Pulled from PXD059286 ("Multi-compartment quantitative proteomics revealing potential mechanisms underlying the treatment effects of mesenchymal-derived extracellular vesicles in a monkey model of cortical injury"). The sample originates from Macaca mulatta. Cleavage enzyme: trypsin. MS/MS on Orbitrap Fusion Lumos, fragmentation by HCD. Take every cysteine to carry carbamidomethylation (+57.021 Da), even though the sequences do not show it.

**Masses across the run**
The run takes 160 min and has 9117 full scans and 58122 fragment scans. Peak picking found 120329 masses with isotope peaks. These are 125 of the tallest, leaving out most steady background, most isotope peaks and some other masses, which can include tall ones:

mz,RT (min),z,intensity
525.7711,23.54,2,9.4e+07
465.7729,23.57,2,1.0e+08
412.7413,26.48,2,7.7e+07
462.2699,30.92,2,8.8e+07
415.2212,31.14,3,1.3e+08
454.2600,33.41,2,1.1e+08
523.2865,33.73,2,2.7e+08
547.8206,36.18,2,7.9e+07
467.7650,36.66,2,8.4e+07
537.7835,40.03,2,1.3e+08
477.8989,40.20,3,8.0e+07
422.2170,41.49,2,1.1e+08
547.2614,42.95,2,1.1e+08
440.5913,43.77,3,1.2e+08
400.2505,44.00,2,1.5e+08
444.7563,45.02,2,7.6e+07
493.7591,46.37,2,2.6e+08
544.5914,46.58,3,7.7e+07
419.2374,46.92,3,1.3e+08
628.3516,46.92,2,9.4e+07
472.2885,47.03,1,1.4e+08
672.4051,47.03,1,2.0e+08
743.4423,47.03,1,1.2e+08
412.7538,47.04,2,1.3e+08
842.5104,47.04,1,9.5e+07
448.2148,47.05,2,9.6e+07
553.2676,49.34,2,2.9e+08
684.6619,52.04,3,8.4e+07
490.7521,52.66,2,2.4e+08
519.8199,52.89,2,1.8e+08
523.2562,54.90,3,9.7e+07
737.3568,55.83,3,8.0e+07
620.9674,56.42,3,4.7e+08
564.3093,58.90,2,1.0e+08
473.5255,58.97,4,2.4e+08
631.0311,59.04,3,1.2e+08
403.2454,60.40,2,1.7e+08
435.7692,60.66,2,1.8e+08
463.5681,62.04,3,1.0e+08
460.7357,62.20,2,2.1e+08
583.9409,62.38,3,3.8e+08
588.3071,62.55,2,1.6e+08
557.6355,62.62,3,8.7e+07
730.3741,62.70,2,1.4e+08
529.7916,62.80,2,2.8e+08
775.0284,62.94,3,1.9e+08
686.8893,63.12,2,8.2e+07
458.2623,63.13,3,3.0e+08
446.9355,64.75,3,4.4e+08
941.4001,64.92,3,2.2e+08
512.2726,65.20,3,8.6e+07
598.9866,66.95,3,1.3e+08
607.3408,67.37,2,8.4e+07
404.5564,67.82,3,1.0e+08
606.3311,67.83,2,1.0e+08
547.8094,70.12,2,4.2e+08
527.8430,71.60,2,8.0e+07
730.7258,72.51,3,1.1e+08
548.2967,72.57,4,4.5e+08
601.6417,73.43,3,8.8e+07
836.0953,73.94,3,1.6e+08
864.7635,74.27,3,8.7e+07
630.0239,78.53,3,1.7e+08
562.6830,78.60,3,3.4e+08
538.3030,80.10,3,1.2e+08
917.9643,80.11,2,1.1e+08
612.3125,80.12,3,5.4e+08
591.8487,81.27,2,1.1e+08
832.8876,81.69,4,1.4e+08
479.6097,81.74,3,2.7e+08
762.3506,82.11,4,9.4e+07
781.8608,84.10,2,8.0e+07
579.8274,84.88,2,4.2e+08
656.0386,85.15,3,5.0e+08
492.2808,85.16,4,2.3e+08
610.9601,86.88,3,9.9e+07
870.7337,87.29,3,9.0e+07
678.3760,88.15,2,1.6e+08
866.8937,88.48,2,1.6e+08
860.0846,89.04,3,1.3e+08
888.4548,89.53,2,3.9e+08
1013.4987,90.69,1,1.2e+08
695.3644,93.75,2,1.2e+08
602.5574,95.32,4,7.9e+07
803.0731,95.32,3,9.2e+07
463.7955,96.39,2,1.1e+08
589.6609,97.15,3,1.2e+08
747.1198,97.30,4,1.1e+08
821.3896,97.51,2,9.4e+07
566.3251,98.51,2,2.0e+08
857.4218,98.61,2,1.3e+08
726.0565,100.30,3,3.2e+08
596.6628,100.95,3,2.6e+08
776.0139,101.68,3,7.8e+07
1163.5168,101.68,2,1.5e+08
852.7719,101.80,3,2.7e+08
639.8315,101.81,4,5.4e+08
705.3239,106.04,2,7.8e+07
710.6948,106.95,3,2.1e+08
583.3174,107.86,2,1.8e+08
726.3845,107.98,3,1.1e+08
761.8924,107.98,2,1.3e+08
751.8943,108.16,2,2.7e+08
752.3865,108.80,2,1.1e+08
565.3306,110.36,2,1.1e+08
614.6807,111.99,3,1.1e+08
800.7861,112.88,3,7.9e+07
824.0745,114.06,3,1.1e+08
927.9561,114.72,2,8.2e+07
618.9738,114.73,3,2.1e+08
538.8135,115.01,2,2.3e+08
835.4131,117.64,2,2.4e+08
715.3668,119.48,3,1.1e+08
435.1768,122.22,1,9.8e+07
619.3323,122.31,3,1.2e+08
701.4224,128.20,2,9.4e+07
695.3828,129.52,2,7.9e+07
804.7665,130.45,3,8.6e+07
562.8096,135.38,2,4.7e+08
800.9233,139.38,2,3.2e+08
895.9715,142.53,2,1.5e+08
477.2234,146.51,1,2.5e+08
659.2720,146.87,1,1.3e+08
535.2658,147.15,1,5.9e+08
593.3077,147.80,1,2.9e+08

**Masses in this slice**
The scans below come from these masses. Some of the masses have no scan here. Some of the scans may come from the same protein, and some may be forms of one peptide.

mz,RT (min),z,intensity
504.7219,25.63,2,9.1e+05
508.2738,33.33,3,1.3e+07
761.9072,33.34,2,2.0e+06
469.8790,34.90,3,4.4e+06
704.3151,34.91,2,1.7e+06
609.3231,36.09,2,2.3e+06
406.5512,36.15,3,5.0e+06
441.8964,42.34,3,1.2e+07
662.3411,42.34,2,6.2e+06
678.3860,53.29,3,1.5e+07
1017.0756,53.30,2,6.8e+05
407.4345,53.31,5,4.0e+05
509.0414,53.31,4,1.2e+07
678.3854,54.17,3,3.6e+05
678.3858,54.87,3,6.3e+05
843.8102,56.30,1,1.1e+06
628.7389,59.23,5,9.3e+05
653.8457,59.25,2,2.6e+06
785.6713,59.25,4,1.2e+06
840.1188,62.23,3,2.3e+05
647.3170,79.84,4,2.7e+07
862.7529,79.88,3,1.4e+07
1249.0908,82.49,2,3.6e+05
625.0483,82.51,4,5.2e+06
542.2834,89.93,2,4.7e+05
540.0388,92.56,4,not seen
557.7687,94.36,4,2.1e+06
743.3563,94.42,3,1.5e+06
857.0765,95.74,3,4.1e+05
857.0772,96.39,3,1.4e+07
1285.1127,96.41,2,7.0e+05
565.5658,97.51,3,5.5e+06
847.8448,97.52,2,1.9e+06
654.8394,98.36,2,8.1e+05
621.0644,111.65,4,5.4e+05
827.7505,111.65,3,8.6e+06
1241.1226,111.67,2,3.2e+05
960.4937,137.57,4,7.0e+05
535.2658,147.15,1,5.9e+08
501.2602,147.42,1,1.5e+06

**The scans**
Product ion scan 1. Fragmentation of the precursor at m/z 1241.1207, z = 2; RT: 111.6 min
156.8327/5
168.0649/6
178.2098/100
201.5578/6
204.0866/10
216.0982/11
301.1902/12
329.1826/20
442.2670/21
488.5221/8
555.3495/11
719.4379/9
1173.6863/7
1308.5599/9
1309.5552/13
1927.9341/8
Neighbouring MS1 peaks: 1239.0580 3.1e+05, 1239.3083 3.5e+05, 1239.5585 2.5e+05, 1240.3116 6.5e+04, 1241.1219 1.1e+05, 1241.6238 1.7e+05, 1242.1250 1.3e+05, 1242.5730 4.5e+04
Top hit: NTLIIYLDKVSHSEDDCIAFK [90%]
From: Complement C3 (C3, H9EXI6)
Fragment assignments: b2 = 216.0982; a3 = 301.1902; b3 = 329.1826; b4 = 442.2670; b5 = 555.3495; b10 = 1173.6863; y11 = 1308.5599; y11 13C = 1309.5552

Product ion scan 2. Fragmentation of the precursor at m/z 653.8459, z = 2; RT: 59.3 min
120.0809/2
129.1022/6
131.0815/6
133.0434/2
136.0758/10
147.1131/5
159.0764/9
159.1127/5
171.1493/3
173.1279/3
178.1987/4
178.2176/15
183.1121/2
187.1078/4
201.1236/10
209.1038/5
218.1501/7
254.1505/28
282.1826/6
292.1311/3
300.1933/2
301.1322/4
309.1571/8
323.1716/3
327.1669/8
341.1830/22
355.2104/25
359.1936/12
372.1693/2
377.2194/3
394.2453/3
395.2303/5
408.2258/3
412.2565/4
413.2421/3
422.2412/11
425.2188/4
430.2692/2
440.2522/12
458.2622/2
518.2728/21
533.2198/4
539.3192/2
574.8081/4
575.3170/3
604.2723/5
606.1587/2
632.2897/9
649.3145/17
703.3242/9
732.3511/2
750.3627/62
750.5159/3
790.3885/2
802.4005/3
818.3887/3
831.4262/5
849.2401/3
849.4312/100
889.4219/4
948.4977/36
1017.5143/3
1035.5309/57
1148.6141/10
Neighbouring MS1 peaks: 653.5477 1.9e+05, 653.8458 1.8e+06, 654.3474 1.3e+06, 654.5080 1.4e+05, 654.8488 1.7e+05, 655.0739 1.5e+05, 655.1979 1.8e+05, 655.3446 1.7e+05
Top hit: GTLSVVTMYHAK [99%]
From: Complement C3 (C3, H9EXI6)
Fragment assignments: y1-18 = 129.1022; a2 = 131.0815; imm. Y = 136.0758; y1 = 147.1131; b2 = 159.0764; internal SV-28 = 159.1127; internal SV = 187.1078; y2-17 = 201.1236; internal HA = 209.1038; y2 = 218.1501; b3-18 = 254.1505; internal LSV-18 = 282.1826; internal LSV = 300.1933; internal YH = 301.1322; b4-18 = 341.1830; y3 = 355.2104; b4 = 359.1936; internal YHA = 372.1693; y7^2 = 425.2188; a5 = 430.2692; b5-18 = 440.2522; b5 = 458.2622; y4 = 518.2728; internal TMYH = 533.2198; b6-18 = 539.3192; y10^2 = 574.8081; y5-17 = 632.2897; y5 = 649.3145; y6-18 = 732.3511; y6 = 750.3627; y7-18 = 831.4262; y7 = 849.4312; y8 = 948.4977; y9-18 = 1017.5143; y9 = 1035.5309; y10 = 1148.6141

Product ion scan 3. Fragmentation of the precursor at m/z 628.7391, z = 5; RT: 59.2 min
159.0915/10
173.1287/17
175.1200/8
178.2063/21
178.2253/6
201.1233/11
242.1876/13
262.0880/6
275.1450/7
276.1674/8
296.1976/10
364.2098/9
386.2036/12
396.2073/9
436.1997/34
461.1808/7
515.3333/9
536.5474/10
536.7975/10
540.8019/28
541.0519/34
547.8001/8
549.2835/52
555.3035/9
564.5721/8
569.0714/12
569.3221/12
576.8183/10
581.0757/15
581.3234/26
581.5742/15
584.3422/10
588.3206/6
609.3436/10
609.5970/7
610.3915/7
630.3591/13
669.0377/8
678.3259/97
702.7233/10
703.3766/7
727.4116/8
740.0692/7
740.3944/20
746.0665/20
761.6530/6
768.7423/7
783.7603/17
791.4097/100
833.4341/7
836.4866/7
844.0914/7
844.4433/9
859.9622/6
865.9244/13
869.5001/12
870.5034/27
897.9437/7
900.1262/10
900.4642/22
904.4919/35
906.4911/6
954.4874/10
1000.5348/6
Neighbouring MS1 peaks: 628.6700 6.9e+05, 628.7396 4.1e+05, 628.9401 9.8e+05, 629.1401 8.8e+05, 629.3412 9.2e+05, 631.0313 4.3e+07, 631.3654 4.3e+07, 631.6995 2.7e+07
Top hit: VTIKPAPETEKRPQDAKNTMILEICTR [90%]
From: Complement C3 (C3, H9EXI6)
Fragment assignments: a2 = 173.1287; y1 = 175.1200; b2 = 201.1233; internal IK = 242.1876; internal CT = 262.0880; y4^2 = 275.1450; y2 = 276.1674; b3-18 = 296.1976; y6^2 = 396.2073; y3 = 436.1997; y4 = 549.2835; b6 = 610.3915; y5 = 678.3259; b20^3 = 746.0665; y19^3 = 768.7423; b21^3 = 783.7603; y6 = 791.4097; b8 = 836.4866; y21^3 = 844.0914; y23^3 = 900.1262; y23^3 13C = 900.4642; y7 = 904.4919

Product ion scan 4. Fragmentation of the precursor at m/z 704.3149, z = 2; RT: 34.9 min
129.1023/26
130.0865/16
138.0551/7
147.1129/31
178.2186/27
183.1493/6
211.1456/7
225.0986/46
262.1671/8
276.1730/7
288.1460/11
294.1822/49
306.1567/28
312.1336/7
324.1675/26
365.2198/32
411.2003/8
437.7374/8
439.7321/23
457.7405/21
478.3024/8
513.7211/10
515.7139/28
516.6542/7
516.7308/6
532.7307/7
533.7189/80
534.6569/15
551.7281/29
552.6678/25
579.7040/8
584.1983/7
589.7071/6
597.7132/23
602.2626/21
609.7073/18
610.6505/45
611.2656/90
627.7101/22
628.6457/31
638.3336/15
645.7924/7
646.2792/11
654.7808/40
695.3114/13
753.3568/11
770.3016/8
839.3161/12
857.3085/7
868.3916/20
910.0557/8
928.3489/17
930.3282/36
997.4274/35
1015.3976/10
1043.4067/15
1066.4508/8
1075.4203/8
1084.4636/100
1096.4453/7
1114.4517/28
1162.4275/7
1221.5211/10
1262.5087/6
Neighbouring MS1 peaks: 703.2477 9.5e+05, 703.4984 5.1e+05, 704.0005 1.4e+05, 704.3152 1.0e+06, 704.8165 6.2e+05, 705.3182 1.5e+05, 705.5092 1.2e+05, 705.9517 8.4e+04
Top hit: VSHSEDDCIAFK [99%]
From: Complement C3 (C3, H9EXI6)
Fragment assignments: y1-18 = 129.1023; y1-17 = 130.0865; y1 = 147.1129; internal SH = 225.0986; y2-18 = 276.1730; y2 = 294.1822; b3-18 = 306.1567; internal SHS = 312.1336; b3 = 324.1675; y3 = 365.2198; b4 = 411.2003; y4 = 478.3024; y10-18^2 = 602.2626; y10^2 = 611.2656; y5 = 638.3336; y11^2 = 654.7808; precursor-18^2 = 695.3114; y6 = 753.3568; b7 = 770.3016; y7 = 868.3916; b8 = 930.3282; y8 = 997.4274; b9 = 1043.4067; y9-18 = 1066.4508; y9 = 1084.4636; b10-18 = 1096.4453; b10 = 1114.4517; y10 = 1221.5211

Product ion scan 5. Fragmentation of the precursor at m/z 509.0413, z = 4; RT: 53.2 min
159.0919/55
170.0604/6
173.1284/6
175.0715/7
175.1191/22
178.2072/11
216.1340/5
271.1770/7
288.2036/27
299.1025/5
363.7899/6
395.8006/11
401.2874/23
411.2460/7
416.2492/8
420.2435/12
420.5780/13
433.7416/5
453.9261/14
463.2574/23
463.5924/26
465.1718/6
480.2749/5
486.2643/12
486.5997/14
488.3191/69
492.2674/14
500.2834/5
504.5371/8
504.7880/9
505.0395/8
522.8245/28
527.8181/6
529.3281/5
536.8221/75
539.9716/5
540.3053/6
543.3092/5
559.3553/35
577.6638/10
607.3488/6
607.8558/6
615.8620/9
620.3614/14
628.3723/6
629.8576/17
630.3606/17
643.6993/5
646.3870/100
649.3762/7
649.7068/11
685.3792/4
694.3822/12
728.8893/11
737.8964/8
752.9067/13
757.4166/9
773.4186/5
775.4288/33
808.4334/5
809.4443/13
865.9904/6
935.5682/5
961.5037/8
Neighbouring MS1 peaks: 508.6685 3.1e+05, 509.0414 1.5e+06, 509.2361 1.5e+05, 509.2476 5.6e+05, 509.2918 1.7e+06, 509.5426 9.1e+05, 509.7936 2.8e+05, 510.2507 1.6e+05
Top hit: SSKIIHRIHWESASLLR [99%]
From: Complement C3 (C3, H9EXI6)
Fragment assignments: imm. W = 159.0919; b2 = 175.0715; y1 = 175.1191; internal SK = 216.1340; y2-17 = 271.1770; y2 = 288.2036; y3 = 401.2874; b4 = 416.2492; b10^3 = 420.2435; b10^3 13C = 420.5780; b11^3 = 463.2574; b11^3 13C = 463.5924; y4 = 488.3191; b12^3 = 492.2674; precursor-18^4 = 504.5371; precursor-17^4 = 504.7880; precursor-17^4 13C = 505.0395; b9-18^2 = 527.8181; b5 = 529.3281; b9^2 = 536.8221; y13^3 = 539.9716; y13^3 13C = 540.3053; y5 = 559.3553; y14^3 = 577.6638; y15^3 = 620.3614; y6-18 = 628.3723; b10^2 = 629.8576; b10^2 13C = 630.3606; y6 = 646.3870; y16^3 = 649.3762; y16^3 13C = 649.7068; b11-18^2 = 685.3792; b11^2 = 694.3822; b12-18^2 = 728.8893; b12^2 = 737.8964; y12^2 = 752.9067; y7-18 = 757.4166; b13^2 = 773.4186; y7 = 775.4288; y13^2 = 809.4443; y14^2 = 865.9904; b8 = 935.5682; y8 = 961.5037

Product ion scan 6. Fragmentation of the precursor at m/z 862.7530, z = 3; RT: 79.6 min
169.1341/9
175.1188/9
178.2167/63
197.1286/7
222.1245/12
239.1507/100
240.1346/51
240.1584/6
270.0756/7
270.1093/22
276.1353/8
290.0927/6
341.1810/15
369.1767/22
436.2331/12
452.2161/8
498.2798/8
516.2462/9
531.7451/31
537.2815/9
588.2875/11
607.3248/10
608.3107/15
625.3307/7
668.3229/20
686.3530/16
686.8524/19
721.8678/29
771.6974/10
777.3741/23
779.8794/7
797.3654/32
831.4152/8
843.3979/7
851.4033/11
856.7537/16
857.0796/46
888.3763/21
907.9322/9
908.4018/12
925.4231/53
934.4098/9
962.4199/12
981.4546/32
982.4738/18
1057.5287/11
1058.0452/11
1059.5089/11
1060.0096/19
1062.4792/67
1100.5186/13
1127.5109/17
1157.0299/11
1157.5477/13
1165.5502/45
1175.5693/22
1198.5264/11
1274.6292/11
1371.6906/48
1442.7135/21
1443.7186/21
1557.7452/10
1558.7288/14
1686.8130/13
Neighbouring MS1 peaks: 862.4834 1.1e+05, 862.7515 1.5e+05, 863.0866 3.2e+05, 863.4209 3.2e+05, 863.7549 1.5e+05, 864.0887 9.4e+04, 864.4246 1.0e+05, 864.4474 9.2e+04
Top hit: QKPDGVFQEDAPVIHQEMTGGFR [99%]
From: Complement C3 (C3, H9EXI6)
Fragment assignments: internal PV-28 = 169.1341; y1 = 175.1188; internal PV = 197.1286; b2-18 = 239.1507; b2-17 = 240.1346; internal PDG = 270.1093; internal FQ = 276.1353; internal KPD = 341.1810; internal PDGV = 369.1767; y4 = 436.2331; b4-17 = 452.2161; internal PDGVF = 516.2462; y9^2 = 531.7451; y5 = 537.2815; y10^2 = 588.2875; b6-18 = 607.3248; b6-17 = 608.3107; b6 = 625.3307; y6 = 668.3229; y12^2 = 686.3530; y12^2 13C = 686.8524; y13^2 = 721.8678; y21^3 = 777.3741; y7 = 797.3654; b15^2 = 831.4152; precursor-18^3 = 856.7537; precursor-17^3 = 857.0796; y16^2 = 907.9322; y8-17 = 908.4018; y8 = 925.4231; y17^2 = 981.4546; y19^2 = 1059.5089; y19^2 13C = 1060.0096; y9 = 1062.4792; b10-17 = 1127.5109; y21-17^2 = 1157.0299; y10-18 = 1157.5477; y21^2 = 1165.5502; y10 = 1175.5693; b11-17 = 1198.5264; y11 = 1274.6292; y12 = 1371.6906; y13 = 1442.7135; y13 13C = 1443.7186; y14 = 1557.7452; y15 = 1686.8130

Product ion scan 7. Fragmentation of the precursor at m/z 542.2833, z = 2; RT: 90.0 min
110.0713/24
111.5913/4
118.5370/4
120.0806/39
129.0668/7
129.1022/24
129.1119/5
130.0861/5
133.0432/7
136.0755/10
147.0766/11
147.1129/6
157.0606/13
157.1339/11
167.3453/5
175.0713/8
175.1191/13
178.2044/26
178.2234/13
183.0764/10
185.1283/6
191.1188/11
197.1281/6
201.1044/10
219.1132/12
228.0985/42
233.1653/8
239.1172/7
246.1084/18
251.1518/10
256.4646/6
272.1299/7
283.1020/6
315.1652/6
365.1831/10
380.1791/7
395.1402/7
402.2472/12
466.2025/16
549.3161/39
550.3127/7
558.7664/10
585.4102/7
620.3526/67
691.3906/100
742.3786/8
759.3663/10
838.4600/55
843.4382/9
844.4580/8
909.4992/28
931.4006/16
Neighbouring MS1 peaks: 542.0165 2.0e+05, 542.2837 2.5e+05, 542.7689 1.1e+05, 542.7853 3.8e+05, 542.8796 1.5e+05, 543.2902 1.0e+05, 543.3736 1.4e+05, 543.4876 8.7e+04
Top hit: SSAFAAFLNR [99%]
From: Complement C3 (C3, H9EXI6)
Fragment assignments: imm. F = 120.0806; a2 = 147.0766; b2-18 = 157.0606; b2 = 175.0713; y1 = 175.1191; internal AF-28 = 191.1188; internal AF = 219.1132; b3-18 = 228.0985; b3 = 246.1084; y3 = 402.2472; y4 = 549.3161; y5 = 620.3526; y6 = 691.3906; y7 = 838.4600; y8 = 909.4992

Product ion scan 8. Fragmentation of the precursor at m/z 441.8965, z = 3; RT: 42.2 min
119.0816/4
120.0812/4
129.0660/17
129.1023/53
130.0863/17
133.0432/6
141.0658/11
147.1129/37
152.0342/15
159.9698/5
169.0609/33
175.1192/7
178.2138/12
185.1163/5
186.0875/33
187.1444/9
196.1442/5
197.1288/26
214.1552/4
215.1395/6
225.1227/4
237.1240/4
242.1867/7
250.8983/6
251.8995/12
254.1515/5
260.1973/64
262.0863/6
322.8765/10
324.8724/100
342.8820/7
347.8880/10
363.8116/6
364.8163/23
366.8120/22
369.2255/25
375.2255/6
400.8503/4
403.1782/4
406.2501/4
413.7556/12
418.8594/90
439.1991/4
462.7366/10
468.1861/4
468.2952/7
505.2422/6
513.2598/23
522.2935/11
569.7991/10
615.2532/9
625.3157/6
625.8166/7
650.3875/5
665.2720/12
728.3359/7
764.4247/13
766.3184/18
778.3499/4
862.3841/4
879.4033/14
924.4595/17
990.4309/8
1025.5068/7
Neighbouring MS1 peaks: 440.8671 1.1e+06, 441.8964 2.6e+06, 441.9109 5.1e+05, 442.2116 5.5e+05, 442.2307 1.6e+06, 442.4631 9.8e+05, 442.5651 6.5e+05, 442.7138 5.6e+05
Top hit: GQLTCNKFDLK [99%]
From: Complement C3 (C3, H9EXI6)
Fragment assignments: imm. F = 120.0812; y1-18 = 129.1023; y1-17 = 130.0863; imm. C(cam) = 133.0432; y1 = 147.1129; b2-17 = 169.0609; b2 = 186.0875; y2-18 = 242.1867; y2 = 260.1973; y3 = 375.2255; internal CNK = 403.1782; y7^2 = 462.7366; internal NKFD = 505.2422; y8^2 = 513.2598; y4 = 522.2935; y9^2 = 569.7991; y10-17^2 = 625.3157; y10-17^2 13C = 625.8166; y5 = 650.3875; y6 = 764.4247; y7 = 924.4595; y8 = 1025.5068
Further peaks fit a co-eluting peptide: DSAHGFLKVPPR (3+), giving y1 = 175.1192; y3 = 369.2255; b5 = 468.1861; y4 = 468.2952; b6 = 615.2532; b7 = 728.3359

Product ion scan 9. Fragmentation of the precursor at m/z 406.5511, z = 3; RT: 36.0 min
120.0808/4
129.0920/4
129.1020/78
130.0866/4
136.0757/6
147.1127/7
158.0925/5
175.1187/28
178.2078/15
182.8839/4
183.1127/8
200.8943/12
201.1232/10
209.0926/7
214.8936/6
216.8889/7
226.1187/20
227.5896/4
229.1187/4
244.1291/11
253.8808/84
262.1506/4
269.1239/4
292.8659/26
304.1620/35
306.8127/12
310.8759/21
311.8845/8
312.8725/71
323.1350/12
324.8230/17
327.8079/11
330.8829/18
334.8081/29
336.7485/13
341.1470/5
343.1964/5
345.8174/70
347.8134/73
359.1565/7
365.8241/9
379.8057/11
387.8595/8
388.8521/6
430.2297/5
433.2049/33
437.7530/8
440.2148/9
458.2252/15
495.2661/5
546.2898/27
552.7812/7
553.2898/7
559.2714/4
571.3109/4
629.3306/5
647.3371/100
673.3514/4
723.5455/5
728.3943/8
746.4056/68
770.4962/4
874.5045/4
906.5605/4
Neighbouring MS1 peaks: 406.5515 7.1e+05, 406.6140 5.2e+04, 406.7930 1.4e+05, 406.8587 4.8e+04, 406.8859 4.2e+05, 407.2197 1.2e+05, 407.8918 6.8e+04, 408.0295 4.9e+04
Top hit: LDDKVTLEER [99%]
From: Complement C3 (C3, H9EXI6)
Fragment assignments: y1-17 = 158.0925; y1 = 175.1187; a2 = 201.1232; b2 = 229.1187; y2 = 304.1620; internal DKV = 343.1964; internal DDK = 359.1565; y3 = 433.2049; y7^2 = 437.7530; internal DDKV = 458.2252; y8^2 = 495.2661; y4 = 546.2898; y9^2 = 552.7812; b5 = 571.3109; y5-18 = 629.3306; y5 = 647.3371; y6-18 = 728.3943; y6 = 746.4056; y7 = 874.5045

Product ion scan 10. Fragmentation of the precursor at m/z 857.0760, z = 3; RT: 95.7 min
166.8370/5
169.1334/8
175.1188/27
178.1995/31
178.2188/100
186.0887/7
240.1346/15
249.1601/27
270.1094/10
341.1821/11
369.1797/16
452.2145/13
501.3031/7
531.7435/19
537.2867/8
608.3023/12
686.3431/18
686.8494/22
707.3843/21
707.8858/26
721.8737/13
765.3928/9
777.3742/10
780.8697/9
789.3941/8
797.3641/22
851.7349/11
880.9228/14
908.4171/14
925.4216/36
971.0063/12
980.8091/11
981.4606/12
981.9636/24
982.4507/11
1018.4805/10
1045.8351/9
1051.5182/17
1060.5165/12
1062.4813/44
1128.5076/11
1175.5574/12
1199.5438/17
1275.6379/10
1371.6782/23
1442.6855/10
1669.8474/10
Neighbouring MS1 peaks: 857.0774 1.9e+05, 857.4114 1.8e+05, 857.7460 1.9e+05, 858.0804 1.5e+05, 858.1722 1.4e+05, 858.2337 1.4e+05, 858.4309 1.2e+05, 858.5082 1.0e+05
Relative to scan 6, the neutral mass is about 17.03 Da lighter. Recurring here: scan 6's y8, y9, y9^2, y10, y12, y12^2, y13^2 and y17^2. Shifted by that mass: scan 6's b6 to 608.3023.
Top hit: [-17.0265]-QKPDGVFQEDAPVIHQEMTGGFR [99%]
From: Complement C3 (C3, H9EXI6)
Fragment assignments: y1 = 175.1188; b2 = 240.1346; internal PDG = 270.1094; internal KPD = 341.1821; b7-18^2 = 369.1797; b4 = 452.2145; y9^2 = 531.7435; y5 = 537.2867; b6 = 608.3023; y12^2 = 686.3431; y12^2 13C = 686.8494; y13^2 = 721.8737; y7 = 797.3641; y8 = 925.4216; y17^2 = 981.4606; y17^2 13C = 981.9636; y9 = 1062.4813; y10 = 1175.5574; y12 = 1371.6782

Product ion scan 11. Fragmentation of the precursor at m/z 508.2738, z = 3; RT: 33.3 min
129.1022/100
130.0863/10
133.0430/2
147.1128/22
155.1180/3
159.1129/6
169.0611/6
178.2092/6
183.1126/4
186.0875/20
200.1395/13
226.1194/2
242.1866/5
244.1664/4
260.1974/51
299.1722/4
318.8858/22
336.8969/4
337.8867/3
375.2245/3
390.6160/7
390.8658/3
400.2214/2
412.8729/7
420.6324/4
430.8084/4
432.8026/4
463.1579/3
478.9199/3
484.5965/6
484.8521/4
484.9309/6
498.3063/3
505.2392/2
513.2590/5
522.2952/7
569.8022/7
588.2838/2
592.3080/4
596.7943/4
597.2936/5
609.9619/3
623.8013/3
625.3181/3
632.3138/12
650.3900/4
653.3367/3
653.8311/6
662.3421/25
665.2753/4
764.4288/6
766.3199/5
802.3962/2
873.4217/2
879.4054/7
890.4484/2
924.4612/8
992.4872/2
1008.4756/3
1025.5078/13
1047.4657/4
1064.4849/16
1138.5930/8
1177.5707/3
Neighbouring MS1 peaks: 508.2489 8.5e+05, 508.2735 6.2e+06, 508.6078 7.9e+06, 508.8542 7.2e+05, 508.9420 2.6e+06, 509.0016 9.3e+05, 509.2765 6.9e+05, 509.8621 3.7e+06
Against scan 8, the neutral mass is about 199.13 Da heavier. The peaks in common include that scan's y3, y4, y5, y6, y7, y8, y8^2 and y9^2.
Top hit: AKGQLTCNKFDLK [99%]
From: Complement C3 (C3, H9EXI6)
Fragment assignments: y1-18 = 129.1022; y1-17 = 130.0863; imm. C(cam) = 133.0430; y1 = 147.1128; b2-17 = 183.1126; internal GQ = 186.0875; b2 = 200.1395; y2-18 = 242.1866; y2 = 260.1974; internal GQL = 299.1722; y3 = 375.2245; internal GQLT = 400.2214; y12^3 = 484.5965; y12^3 13C = 484.9309; b5 = 498.3063; internal NKFD = 505.2392; y8^2 = 513.2590; y4 = 522.2952; y9^2 = 569.8022; b11-17^2 = 623.8013; y10-17^2 = 625.3181; b11^2 = 632.3138; y5 = 650.3900; y11-18^2 = 653.3367; y11-17^2 = 653.8311; y11^2 = 662.3421; y6 = 764.4288; b8 = 873.4217; y7 = 924.4612; y8-17 = 1008.4756; y8 = 1025.5078; y9 = 1138.5930

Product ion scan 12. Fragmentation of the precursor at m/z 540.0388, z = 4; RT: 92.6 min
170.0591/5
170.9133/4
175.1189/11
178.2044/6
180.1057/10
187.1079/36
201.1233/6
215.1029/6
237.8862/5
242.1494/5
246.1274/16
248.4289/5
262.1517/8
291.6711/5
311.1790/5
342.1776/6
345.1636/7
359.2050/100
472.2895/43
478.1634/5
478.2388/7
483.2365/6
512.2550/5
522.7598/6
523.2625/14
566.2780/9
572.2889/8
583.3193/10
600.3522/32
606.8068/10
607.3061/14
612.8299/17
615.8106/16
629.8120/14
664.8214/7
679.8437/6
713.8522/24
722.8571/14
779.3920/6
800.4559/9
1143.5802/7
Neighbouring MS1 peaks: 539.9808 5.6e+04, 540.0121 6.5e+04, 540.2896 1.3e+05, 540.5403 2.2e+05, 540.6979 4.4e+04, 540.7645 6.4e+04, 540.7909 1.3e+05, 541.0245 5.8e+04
Top hit: DVPD[-18.0106]HKELNLDVSIQLPSR [35%] / DVPD[-18.0106]HKELNLDVSLQLPSR [35%] / DVPDHKE[-18.0106]LNLDVSIQLPSR [10%] / D[-18.0106]VPDHKELNLDVSIQLPSR [5%] / another sequence or form [15%]
From: Complement C3 (C3, H9EXI6), if the peptide is right
Fragment assignments (first sequence): y1 = 175.1189; y3^2 = 180.1057; a2 = 187.1079; internal SI = 201.1233; b2 = 215.1029; internal IQ = 242.1494; y2 = 262.1517; y5-18^2 = 291.6711; y3-17 = 342.1776; y3 = 359.2050; y4 = 472.2895; b10^2 = 572.2889; y5-17 = 583.3193; y5 = 600.3522; y11-17^2 = 612.8299; b11^2 = 629.8120; b13-18^2 = 713.8522; b13^2 = 722.8571; b14^2 = 779.3920; y7 = 800.4559; b10 = 1143.5802

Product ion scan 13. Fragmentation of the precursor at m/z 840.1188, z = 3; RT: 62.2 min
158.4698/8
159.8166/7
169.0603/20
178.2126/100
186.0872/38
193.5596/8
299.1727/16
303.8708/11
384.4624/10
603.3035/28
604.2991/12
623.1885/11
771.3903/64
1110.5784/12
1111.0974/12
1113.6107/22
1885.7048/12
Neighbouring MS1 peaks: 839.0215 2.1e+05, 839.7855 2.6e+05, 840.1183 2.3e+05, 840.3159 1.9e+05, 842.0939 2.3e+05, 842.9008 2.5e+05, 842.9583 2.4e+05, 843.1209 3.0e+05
Top hit: GQLTCNKFDLKVTIKPAPETEK as its M+1 isotope [55%] / another sequence or form [45%]
From: Complement C3 (C3, H9EXI6), if the peptide is right
Fragment assignments: b2-17 = 169.0603; b2 = 186.0872; b3 = 299.1727; y5 = 603.3035; y7 = 771.3903; y10 = 1113.6107

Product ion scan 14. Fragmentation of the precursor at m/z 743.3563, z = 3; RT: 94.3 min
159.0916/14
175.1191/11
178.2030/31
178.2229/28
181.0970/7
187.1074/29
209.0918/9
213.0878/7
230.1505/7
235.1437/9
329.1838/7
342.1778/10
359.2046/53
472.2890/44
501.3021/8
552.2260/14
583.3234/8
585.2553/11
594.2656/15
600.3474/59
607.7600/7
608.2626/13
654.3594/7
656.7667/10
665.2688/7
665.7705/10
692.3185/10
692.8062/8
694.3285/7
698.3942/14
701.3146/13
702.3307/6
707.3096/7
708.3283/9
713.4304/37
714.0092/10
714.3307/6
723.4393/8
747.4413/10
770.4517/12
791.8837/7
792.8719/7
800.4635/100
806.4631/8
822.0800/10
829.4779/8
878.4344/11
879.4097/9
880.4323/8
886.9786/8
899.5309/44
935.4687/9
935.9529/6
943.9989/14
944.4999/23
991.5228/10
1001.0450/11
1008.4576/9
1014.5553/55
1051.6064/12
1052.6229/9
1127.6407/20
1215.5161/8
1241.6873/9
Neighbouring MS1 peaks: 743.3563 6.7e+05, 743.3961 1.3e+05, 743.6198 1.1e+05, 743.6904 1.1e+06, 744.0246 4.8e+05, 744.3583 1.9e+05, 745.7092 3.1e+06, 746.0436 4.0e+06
Top hit: DVPDHKELNLDVSIQLPSR + an iron(III) ion in place of three protons (+52.911 Da) (site open) [45%] / DVPDHKELNLDVSLQLPSR plus an iron(III) ion in place of three protons (+52.911 Da), site not determined [45%]
From: Complement C3 (C3, H9EXI6)
Fragment assignments (first sequence): y1 = 175.1191; internal VS = 187.1074; internal PD = 213.0878; internal SIQ = 329.1838; y3-17 = 342.1778; y3 = 359.2046; y4 = 472.2890; y5-17 = 583.3234; y5 = 600.3474; b10^2 = 607.7600; b11^2 = 665.2688; b11^2 13C = 665.7705; y6 = 713.4304; y7 = 800.4635; y14^2 = 806.4631; y8 = 899.5309; y9 = 1014.5553; y10 = 1127.6407; y11 = 1241.6873

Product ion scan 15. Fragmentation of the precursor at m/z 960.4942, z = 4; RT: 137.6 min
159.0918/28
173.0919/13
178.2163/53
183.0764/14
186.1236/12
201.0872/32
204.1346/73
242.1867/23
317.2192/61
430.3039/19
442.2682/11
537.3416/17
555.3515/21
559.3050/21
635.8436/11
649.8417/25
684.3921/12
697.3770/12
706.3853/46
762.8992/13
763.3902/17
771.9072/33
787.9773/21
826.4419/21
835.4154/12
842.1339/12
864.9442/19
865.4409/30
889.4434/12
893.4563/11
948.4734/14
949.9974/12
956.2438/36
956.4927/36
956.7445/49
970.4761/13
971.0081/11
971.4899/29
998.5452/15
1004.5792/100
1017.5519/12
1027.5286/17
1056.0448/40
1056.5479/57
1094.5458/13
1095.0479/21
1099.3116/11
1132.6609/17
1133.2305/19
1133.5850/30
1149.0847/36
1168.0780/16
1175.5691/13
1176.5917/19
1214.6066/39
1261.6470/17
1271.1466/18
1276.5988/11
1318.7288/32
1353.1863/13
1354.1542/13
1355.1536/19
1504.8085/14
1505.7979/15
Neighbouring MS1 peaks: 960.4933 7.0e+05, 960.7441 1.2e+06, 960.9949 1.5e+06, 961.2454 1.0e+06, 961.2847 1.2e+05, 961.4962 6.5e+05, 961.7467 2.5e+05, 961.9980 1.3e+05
Top hit: EALKLEEGKHYLMWGLSSDFWGEKPNLSYIIGK [99%]
From: Complement C3 (C3, H9EXI6)
Fragment assignments: imm. W = 159.0918; a2 = 173.0919; b2-18 = 183.0764; y2-18 = 186.1236; b2 = 201.0872; y2 = 204.1346; internal LK = 242.1867; y3 = 317.2192; y4 = 430.3039; b4 = 442.2682; b5-18 = 537.3416; b5 = 555.3515; b10-18^2 = 559.3050; b11^2 = 649.8417; b6 = 684.3921; b12-18^2 = 697.3770; b12^2 = 706.3853; b13-18^2 = 762.8992; b13-17^2 = 763.3902; b13^2 = 771.9072; y14^2 = 826.4419; b14^2 = 864.9442; b14^2 13C = 865.4409; b15^2 = 893.4563; b16^2 = 949.9974; precursor-17^4 = 956.2438; precursor-17^4 13C = 956.4927; precursor-17^4 13C2 = 956.7445; b9 = 998.5452; y9 = 1004.5792; y18^2 = 1027.5286; y19^2 = 1056.0448; y19^2 13C = 1056.5479; b19^2 = 1094.5458; b19^2 13C = 1095.0479; y10 = 1132.6609; y29^3 = 1133.2305; y20^2 = 1149.0847; b20^2 = 1168.0780; y21^2 = 1214.6066; y22^2 = 1271.1466; y12 = 1318.7288; b23^2 = 1354.1542; y13 = 1504.8085

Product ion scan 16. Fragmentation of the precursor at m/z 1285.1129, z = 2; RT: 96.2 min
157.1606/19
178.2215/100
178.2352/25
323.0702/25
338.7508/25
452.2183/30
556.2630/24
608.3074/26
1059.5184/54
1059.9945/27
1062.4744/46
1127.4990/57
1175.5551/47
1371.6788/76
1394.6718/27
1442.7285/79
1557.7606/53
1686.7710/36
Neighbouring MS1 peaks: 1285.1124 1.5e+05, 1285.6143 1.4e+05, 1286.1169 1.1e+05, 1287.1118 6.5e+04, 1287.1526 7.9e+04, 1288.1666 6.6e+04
Same neutral mass as scan 10, at another charge. Shared peaks include that scan's b4, b6, y9, y10 and y12.
Top hit: [-17.0265]-QKPDGVFQEDAPVIHQEMTGGFR [90%]
From: Complement C3 (C3, H9EXI6)
Fragment assignments: b4 = 452.2183; b6 = 608.3074; y19^2 = 1059.5184; y9 = 1062.4744; b10 = 1127.4990; y10 = 1175.5551; y12 = 1371.6788; b13 = 1394.6718; y13 = 1442.7285; y14 = 1557.7606; y15 = 1686.7710

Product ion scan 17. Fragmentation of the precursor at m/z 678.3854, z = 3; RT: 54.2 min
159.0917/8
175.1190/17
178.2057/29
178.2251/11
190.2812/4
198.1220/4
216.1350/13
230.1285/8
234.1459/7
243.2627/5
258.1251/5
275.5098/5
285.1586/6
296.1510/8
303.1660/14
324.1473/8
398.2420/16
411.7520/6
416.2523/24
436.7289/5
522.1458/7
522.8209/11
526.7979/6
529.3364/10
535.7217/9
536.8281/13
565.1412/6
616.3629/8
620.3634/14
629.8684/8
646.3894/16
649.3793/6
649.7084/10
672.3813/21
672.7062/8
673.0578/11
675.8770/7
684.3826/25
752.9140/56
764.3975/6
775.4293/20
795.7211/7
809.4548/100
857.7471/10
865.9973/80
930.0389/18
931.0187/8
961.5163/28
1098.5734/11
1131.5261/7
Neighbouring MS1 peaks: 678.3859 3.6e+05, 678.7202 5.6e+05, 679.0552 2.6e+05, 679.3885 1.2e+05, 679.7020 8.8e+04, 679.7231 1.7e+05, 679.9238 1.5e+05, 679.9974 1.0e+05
The same neutral mass as scan 5, in a different charge state. Shared peaks include scan 5's y6, y7, y8, y12^2, y13^2, y14^2, y15^3 and y16^3.
Top hit: SSKIIHRIHWESASLLR [99%]
From: Complement C3 (C3, H9EXI6)
Fragment assignments: imm. W = 159.0917; y1 = 175.1190; internal SK = 216.1350; b3-18 = 285.1586; internal HW-28 = 296.1510; b3 = 303.1660; internal HW = 324.1473; b4-18 = 398.2420; b7^2 = 411.7520; b4 = 416.2523; b5 = 529.3364; b9^2 = 536.8281; y15^3 = 620.3634; b10^2 = 629.8684; y6 = 646.3894; y16^3 = 649.3793; y16^3 13C = 649.7084; precursor-18^3 = 672.3813; precursor-17^3 = 672.7062; y11-17^2 = 675.8770; y11^2 = 684.3826; y12^2 = 752.9140; y7 = 775.4293; y13^2 = 809.4548; y14^2 = 865.9973; y15^2 = 930.0389; y8 = 961.5163; y9 = 1098.5734

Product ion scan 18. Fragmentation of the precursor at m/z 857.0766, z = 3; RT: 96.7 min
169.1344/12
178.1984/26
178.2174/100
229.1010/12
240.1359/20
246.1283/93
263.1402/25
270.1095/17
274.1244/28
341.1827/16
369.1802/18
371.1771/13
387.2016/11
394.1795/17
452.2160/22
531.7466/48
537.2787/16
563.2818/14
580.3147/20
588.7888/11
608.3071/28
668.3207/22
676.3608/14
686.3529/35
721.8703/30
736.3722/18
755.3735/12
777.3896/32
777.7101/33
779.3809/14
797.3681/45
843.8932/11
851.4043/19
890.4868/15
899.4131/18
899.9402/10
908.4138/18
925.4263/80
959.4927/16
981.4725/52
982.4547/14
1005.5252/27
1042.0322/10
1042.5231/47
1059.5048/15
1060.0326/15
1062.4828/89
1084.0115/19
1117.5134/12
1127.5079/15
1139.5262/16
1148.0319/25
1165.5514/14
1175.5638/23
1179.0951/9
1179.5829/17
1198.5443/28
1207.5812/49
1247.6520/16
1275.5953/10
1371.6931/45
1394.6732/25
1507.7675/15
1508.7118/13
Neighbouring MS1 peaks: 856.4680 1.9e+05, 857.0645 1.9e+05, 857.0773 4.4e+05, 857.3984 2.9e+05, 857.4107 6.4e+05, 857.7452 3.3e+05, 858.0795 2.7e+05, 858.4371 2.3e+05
The same precursor as scan 10. Recurring here: scan 10's y8, y9, y9^2, y10, y12, y12^2, y13^2 and y17^2.
Top hit: [-17.0265]-QKPDGVFQEDAPVIHQEMTGGFR [99%]
From: Complement C3 (C3, H9EXI6)
Fragment assignments: b2 = 240.1359; internal PDG = 270.1095; internal KPD = 341.1827; b7-18^2 = 369.1802; b4 = 452.2160; y9^2 = 531.7466; y5 = 537.2787; a6 = 580.3147; b6 = 608.3071; y6 = 668.3207; y12^2 = 686.3529; y13^2 = 721.8703; b7 = 755.3735; y14^2 = 779.3809; y7 = 797.3681; y15^2 = 843.8932; precursor-17^3 = 851.4043; y16-17^2 = 899.4131; y8 = 925.4263; y17^2 = 981.4725; y19^2 = 1059.5048; y9 = 1062.4828; b10 = 1127.5079; y21^2 = 1165.5514; y10 = 1175.5638; b11 = 1198.5443; y12 = 1371.6931; b13 = 1394.6732; b14 = 1507.7675

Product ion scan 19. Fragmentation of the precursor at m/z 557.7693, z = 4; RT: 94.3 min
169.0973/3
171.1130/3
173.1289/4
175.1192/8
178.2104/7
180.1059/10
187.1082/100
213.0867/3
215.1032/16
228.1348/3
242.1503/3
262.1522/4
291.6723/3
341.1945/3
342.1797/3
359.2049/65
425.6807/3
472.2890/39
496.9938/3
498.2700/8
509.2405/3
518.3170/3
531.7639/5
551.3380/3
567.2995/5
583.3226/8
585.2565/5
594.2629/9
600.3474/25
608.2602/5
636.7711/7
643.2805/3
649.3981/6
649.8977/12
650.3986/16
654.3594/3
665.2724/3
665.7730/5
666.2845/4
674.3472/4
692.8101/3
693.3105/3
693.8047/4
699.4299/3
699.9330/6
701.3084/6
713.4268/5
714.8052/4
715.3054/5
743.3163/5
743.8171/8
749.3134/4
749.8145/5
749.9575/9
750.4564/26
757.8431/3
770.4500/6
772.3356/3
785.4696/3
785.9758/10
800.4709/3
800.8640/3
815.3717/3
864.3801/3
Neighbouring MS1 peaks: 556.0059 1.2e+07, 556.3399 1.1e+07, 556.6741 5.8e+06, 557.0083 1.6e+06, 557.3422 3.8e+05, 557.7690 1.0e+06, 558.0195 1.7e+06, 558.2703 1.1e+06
Top hit: DVPDHKELNLDVSIQLPSR + an iron(III) ion in place of three protons (+52.911 Da) (site open) [45%] / DVPDHKELNLDVSLQLPSR with an iron(III) ion in place of three protons (+52.911 Da) (unlocalised) [45%]
From: Complement C3 (C3, H9EXI6)
Fragment assignments (first sequence): y1 = 175.1192; y3^2 = 180.1059; a2 = 187.1082; internal PD = 213.0867; b2 = 215.1032; y4-17^2 = 228.1348; internal IQ = 242.1503; y2 = 262.1522; y5-18^2 = 291.6723; y3-18 = 341.1945; y3-17 = 342.1797; y3 = 359.2049; y4 = 472.2890; y5-17 = 583.3226; y5 = 600.3474; b11^2 = 665.2724; y6 = 713.4268; b12^2 = 714.8052; b12^2 13C = 715.3054; b13-18^2 = 749.3134; b13-17^2 = 749.8145; y7 = 800.4709

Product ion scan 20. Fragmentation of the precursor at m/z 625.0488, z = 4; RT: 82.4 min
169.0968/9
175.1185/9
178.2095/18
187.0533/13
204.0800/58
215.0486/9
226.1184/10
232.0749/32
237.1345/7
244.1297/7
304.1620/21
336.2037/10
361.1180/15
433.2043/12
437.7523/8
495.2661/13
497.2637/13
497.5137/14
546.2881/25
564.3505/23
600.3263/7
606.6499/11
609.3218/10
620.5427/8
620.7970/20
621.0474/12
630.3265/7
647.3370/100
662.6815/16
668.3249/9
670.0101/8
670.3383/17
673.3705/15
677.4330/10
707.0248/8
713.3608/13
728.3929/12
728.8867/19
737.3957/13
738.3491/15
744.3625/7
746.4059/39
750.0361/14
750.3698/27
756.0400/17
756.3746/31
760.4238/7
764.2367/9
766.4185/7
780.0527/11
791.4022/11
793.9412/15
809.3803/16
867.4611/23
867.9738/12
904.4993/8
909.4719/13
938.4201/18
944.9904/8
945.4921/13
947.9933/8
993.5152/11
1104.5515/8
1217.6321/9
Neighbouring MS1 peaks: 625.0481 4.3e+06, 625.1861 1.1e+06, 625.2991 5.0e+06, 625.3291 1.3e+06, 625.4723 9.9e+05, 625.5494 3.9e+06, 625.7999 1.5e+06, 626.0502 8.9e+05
Compared with scan 9, this peptide measures about 1279.53 Da heavier. Recurring here: that scan's y1, y2, y3, y4, y5, y6, y7^2 and y8^2.
Top hit: CAEENCFIQKLDDKVTLEER [99%]
From: Complement C3 (C3, H9EXI6)
Fragment assignments: y1 = 175.1185; a2 = 204.0800; b2 = 232.0749; internal DK = 244.1297; y2 = 304.1620; b3 = 361.1180; y3 = 433.2043; y7^2 = 437.7523; y8^2 = 495.2661; y4 = 546.2881; y10^2 = 609.3218; precursor-18^4 = 620.5427; precursor-17^4 = 620.7970; precursor-17^4 13C = 621.0474; y5 = 647.3370; y16^3 = 670.0101; y16^3 13C = 670.3383; y11^2 = 673.3705; y6-18 = 728.3929; y12-17^2 = 728.8867; y12^2 = 737.3957; y6 = 746.4059; y18^3 = 756.0400; y18^3 13C = 756.3746; b6 = 764.2367; y13^2 = 793.9412; y9 = 1104.5515; y10 = 1217.6321

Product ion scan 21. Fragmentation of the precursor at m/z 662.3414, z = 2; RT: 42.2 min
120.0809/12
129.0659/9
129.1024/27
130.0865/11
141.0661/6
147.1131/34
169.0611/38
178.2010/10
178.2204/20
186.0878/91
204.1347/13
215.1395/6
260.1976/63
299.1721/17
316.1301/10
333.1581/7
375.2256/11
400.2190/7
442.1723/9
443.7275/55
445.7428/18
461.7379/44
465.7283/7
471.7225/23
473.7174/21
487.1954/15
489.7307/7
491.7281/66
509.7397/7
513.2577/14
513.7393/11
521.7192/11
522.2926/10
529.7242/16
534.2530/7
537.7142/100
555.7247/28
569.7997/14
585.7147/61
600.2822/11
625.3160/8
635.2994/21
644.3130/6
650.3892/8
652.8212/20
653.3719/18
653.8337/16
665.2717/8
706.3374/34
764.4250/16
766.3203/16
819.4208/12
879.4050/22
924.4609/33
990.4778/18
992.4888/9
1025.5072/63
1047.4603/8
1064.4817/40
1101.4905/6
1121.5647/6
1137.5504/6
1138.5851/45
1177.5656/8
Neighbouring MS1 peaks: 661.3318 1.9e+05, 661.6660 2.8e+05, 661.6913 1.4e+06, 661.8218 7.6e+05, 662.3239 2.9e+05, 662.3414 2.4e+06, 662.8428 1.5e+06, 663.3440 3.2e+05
Same neutral mass as scan 8, in a different charge state and at about the same time. The peaks in common include that scan's y3, y4, y5, y6, y7, y8, y8^2 and y9^2.
Top hit: GQLTCNKFDLK [99%]
From: Complement C3 (C3, H9EXI6)
Fragment assignments: imm. F = 120.0809; y1-18 = 129.1024; y1-17 = 130.0865; y1 = 147.1131; b2-17 = 169.0611; b2 = 186.0878; internal LT = 215.1395; y2 = 260.1976; b3 = 299.1721; y3 = 375.2256; b4 = 400.2190; y8^2 = 513.2577; y4 = 522.2926; y9^2 = 569.7997; y10-17^2 = 625.3160; y5 = 650.3892; precursor-17^2 = 653.8337; y6 = 764.4250; y7 = 924.4609; y8 = 1025.5072; b9-17 = 1047.4603; b9 = 1064.4817; y9-17 = 1121.5647; y9 = 1138.5851; b10 = 1177.5656
Further peaks fit a co-eluting peptide: QGFGNIATNTDGK (2+), giving y2 = 204.1347; b3 = 333.1581; y5 = 534.2530; y6 = 635.2994; y7 = 706.3374; y8 = 819.4208; y11 = 1137.5504

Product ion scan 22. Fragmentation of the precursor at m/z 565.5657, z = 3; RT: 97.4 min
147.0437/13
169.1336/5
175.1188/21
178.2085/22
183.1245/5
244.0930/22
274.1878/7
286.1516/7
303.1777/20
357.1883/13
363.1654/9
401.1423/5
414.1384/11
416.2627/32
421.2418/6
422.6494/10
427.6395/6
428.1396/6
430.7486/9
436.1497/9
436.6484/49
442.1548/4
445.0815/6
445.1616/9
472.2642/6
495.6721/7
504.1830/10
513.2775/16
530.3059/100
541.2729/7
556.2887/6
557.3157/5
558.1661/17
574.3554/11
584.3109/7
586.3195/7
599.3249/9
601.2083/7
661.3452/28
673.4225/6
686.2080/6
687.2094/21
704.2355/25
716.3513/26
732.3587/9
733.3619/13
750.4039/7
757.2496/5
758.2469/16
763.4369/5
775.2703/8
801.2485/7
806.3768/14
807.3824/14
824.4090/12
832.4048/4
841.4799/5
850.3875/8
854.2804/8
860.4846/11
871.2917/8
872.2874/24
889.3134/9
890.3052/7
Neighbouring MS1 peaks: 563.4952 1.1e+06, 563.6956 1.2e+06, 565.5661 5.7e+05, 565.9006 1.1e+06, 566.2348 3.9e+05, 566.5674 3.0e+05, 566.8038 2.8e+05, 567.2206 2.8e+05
Top hit: AGDFLEANYMNLQR + an iron(III) ion in place of three protons (+52.911 Da) (site open) [90%]
From: Complement C3 (C3, H9EXI6)
Fragment assignments: y1 = 175.1188; b3 = 244.0930; y2-17 = 286.1516; y2 = 303.1777; y3 = 416.2627; y4-17 = 513.2775; y4 = 530.3059; y5 = 661.3452; y6-17 = 807.3824; y6 = 824.4090

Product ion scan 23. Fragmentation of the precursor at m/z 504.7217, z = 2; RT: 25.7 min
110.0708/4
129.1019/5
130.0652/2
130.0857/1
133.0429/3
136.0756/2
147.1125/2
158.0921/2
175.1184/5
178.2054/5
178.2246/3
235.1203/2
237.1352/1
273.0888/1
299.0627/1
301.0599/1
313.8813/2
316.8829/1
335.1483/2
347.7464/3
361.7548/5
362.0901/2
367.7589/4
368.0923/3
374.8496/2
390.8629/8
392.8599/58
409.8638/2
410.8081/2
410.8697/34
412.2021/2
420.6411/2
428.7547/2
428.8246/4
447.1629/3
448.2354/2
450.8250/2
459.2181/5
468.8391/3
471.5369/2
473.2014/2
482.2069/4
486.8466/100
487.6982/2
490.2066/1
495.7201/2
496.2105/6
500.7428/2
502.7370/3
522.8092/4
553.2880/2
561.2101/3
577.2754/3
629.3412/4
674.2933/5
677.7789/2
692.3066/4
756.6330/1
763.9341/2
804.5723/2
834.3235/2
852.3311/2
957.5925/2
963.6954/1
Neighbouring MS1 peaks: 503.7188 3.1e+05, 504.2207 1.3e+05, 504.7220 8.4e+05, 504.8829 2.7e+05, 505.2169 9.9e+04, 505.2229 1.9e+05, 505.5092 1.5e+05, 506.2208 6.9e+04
Top hit: CRDELCR [75%] / another sequence or form [25%]
From: Complement C3 (C3, H9EXI6), if the peptide is right
Fragment assignments: a1 = 133.0429; y1-17 = 158.0921; y1 = 175.1184; y2 = 335.1483; y3 = 448.2354; precursor-18^2 = 495.7201; precursor-17^2 = 496.2105; b4 = 561.2101; y4 = 577.2754; b5 = 674.2933; y5 = 692.3066; b6 = 834.3235

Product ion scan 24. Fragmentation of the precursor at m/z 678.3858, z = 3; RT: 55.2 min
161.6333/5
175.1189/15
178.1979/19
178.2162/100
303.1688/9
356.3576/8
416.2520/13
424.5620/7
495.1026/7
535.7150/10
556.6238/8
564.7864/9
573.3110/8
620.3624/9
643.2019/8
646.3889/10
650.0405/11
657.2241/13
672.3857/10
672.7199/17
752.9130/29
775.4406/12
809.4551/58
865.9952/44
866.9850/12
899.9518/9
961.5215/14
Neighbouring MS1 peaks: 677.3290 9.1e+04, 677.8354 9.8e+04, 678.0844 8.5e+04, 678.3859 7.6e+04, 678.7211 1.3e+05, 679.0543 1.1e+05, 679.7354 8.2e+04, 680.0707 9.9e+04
The same neutral mass as scan 5, at another charge, but 2 min later. The peaks in common include scan 5's y1, y6, y7, y8, y12^2, y13^2, y14^2 and y15^3.
Top hit: SSKIIHRIHWESASLLR [90%]
From: Complement C3 (C3, H9EXI6)
Fragment assignments: y1 = 175.1189; b3 = 303.1688; b4 = 416.2520; y15^3 = 620.3624; y6 = 646.3889; precursor-18^3 = 672.3857; precursor-17^3 = 672.7199; y12^2 = 752.9130; y7 = 775.4406; y13^2 = 809.4551; y14^2 = 865.9952; y8 = 961.5215

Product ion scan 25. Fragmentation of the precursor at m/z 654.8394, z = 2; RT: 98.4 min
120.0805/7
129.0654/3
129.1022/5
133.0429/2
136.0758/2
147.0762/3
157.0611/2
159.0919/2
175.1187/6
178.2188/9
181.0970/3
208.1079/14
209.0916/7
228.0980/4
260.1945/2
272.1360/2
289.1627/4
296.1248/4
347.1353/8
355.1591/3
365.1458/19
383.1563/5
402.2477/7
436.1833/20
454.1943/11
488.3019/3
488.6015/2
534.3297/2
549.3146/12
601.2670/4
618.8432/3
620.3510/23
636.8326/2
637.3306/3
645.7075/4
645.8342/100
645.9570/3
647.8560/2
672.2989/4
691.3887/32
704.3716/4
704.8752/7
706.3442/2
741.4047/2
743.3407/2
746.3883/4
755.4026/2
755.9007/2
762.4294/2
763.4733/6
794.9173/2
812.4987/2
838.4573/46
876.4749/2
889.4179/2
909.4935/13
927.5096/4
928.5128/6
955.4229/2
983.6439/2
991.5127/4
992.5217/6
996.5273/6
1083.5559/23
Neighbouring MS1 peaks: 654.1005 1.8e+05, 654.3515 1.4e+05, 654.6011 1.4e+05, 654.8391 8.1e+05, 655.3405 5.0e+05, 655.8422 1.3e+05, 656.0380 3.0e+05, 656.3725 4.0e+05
Against scan 7, the neutral mass is about 225.11 Da heavier. Shared peaks include scan 7's y1, y3, y4, y5, y6, y7 and y8.
Top hit: QPSSAFAAFLNR [99%]
From: Complement C3 (C3, H9EXI6)
Fragment assignments: imm. F = 120.0805; y1 = 175.1187; b2-18 = 208.1079; b2-17 = 209.0916; y2-17 = 272.1360; y2 = 289.1627; b3-17 = 296.1248; b4-17 = 383.1563; y3 = 402.2477; b5-17 = 454.1943; y4 = 549.3146; b6-17 = 601.2670; y5 = 620.3510; precursor-18^2 = 645.8342; b7-17 = 672.2989; y6 = 691.3887; b8-17 = 743.3407; y7 = 838.4573; b9-18 = 889.4179; y8 = 909.4935; y9 = 996.5273; y10 = 1083.5559

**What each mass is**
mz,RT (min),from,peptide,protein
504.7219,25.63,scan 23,CRDELCR (uncertain),"Complement C3 (H9EXI6), if the peptide is right"
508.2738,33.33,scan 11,AKGQLTCNKFDLK,Complement C3 (H9EXI6)
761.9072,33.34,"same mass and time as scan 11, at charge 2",AKGQLTCNKFDLK,Complement C3 (H9EXI6)
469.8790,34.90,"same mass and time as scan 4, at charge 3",VSHSEDDCIAFK,Complement C3 (H9EXI6)
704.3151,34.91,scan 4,VSHSEDDCIAFK,Complement C3 (H9EXI6)
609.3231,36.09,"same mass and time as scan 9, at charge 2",LDDKVTLEER,Complement C3 (H9EXI6)
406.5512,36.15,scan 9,LDDKVTLEER,Complement C3 (H9EXI6)
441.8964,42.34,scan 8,GQLTCNKFDLK,Complement C3 (H9EXI6)
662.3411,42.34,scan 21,GQLTCNKFDLK,Complement C3 (H9EXI6)
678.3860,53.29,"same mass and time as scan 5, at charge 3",SSKIIHRIHWESASLLR,Complement C3 (H9EXI6)
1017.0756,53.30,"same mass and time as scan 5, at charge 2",SSKIIHRIHWESASLLR,Complement C3 (H9EXI6)
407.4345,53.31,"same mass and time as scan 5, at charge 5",SSKIIHRIHWESASLLR,Complement C3 (H9EXI6)
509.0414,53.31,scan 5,SSKIIHRIHWESASLLR,Complement C3 (H9EXI6)
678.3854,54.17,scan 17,SSKIIHRIHWESASLLR,Complement C3 (H9EXI6)
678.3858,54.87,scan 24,SSKIIHRIHWESASLLR,Complement C3 (H9EXI6)
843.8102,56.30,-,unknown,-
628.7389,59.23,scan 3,VTIKPAPETEKRPQDAKNTMILEICTR,Complement C3 (H9EXI6)
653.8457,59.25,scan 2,GTLSVVTMYHAK,Complement C3 (H9EXI6)
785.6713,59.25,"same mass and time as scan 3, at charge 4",VTIKPAPETEKRPQDAKNTMILEICTR,Complement C3 (H9EXI6)
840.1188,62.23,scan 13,GQLTCNKFDLKVTIKPAPETEK as its M+1 isotope (uncertain),"Complement C3 (H9EXI6), if the peptide is right"
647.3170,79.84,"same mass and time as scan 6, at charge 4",QKPDGVFQEDAPVIHQEMTGGFR,Complement C3 (H9EXI6)
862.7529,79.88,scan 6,QKPDGVFQEDAPVIHQEMTGGFR,Complement C3 (H9EXI6)
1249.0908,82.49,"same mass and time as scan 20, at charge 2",CAEENCFIQKLDDKVTLEER,Complement C3 (H9EXI6)
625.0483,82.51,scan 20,CAEENCFIQKLDDKVTLEER,Complement C3 (H9EXI6)
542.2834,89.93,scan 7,SSAFAAFLNR,Complement C3 (H9EXI6)
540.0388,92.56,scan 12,DVPD[-18.0106]HKELNLDVSIQLPSR (only a guess),"Complement C3 (H9EXI6), if the peptide is right"
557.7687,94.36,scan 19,DVPDHKELNLDVSIQLPSR with an iron(III) ion in place of three protons (+52.911 Da); the site is not settled (I or L uncertain),Complement C3 (H9EXI6)
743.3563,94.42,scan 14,DVPDHKELNLDVSIQLPSR with an iron(III) ion in place of three protons (+52.911 Da) (unlocalised) (I or L uncertain),Complement C3 (H9EXI6)
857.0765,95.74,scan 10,[-17.0265]-QKPDGVFQEDAPVIHQEMTGGFR,Complement C3 (H9EXI6)
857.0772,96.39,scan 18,[-17.0265]-QKPDGVFQEDAPVIHQEMTGGFR,Complement C3 (H9EXI6)
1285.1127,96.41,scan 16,[-17.0265]-QKPDGVFQEDAPVIHQEMTGGFR,Complement C3 (H9EXI6)
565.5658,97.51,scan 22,AGDFLEANYMNLQR + an iron(III) ion in place of three protons (+52.911 Da) (site open),Complement C3 (H9EXI6)
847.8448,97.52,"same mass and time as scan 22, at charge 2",AGDFLEANYMNLQR with an iron(III) ion in place of three protons (+52.911 Da); the site is not settled,Complement C3 (H9EXI6)
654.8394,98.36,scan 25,QPSSAFAAFLNR,Complement C3 (H9EXI6)
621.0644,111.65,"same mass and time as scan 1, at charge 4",NTLIIYLDKVSHSEDDCIAFK,Complement C3 (H9EXI6)
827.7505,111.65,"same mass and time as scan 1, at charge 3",NTLIIYLDKVSHSEDDCIAFK,Complement C3 (H9EXI6)
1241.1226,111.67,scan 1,NTLIIYLDKVSHSEDDCIAFK,Complement C3 (H9EXI6)
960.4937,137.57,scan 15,EALKLEEGKHYLMWGLSSDFWGEKPNLSYIIGK,Complement C3 (H9EXI6)
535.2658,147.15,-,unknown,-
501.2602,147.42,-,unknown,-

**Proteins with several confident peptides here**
- Scans 1, 2, 3, 4, 5, 6, 7, 8, 9, 10, 11, 14, 15, 16, 17, 18, 19, 20, 21, 22, 24 and 25: 15 peptides of Complement C3 (C3, H9EXI6). These scans cover residues 1061-1072, 1112-1134, 1172-1185, 1285-1320, 1340-1391, 1442-1462, 1513-1532 and 1592-1624 of its 1663 residues. Scans 12, 13 and 23 may belong here too.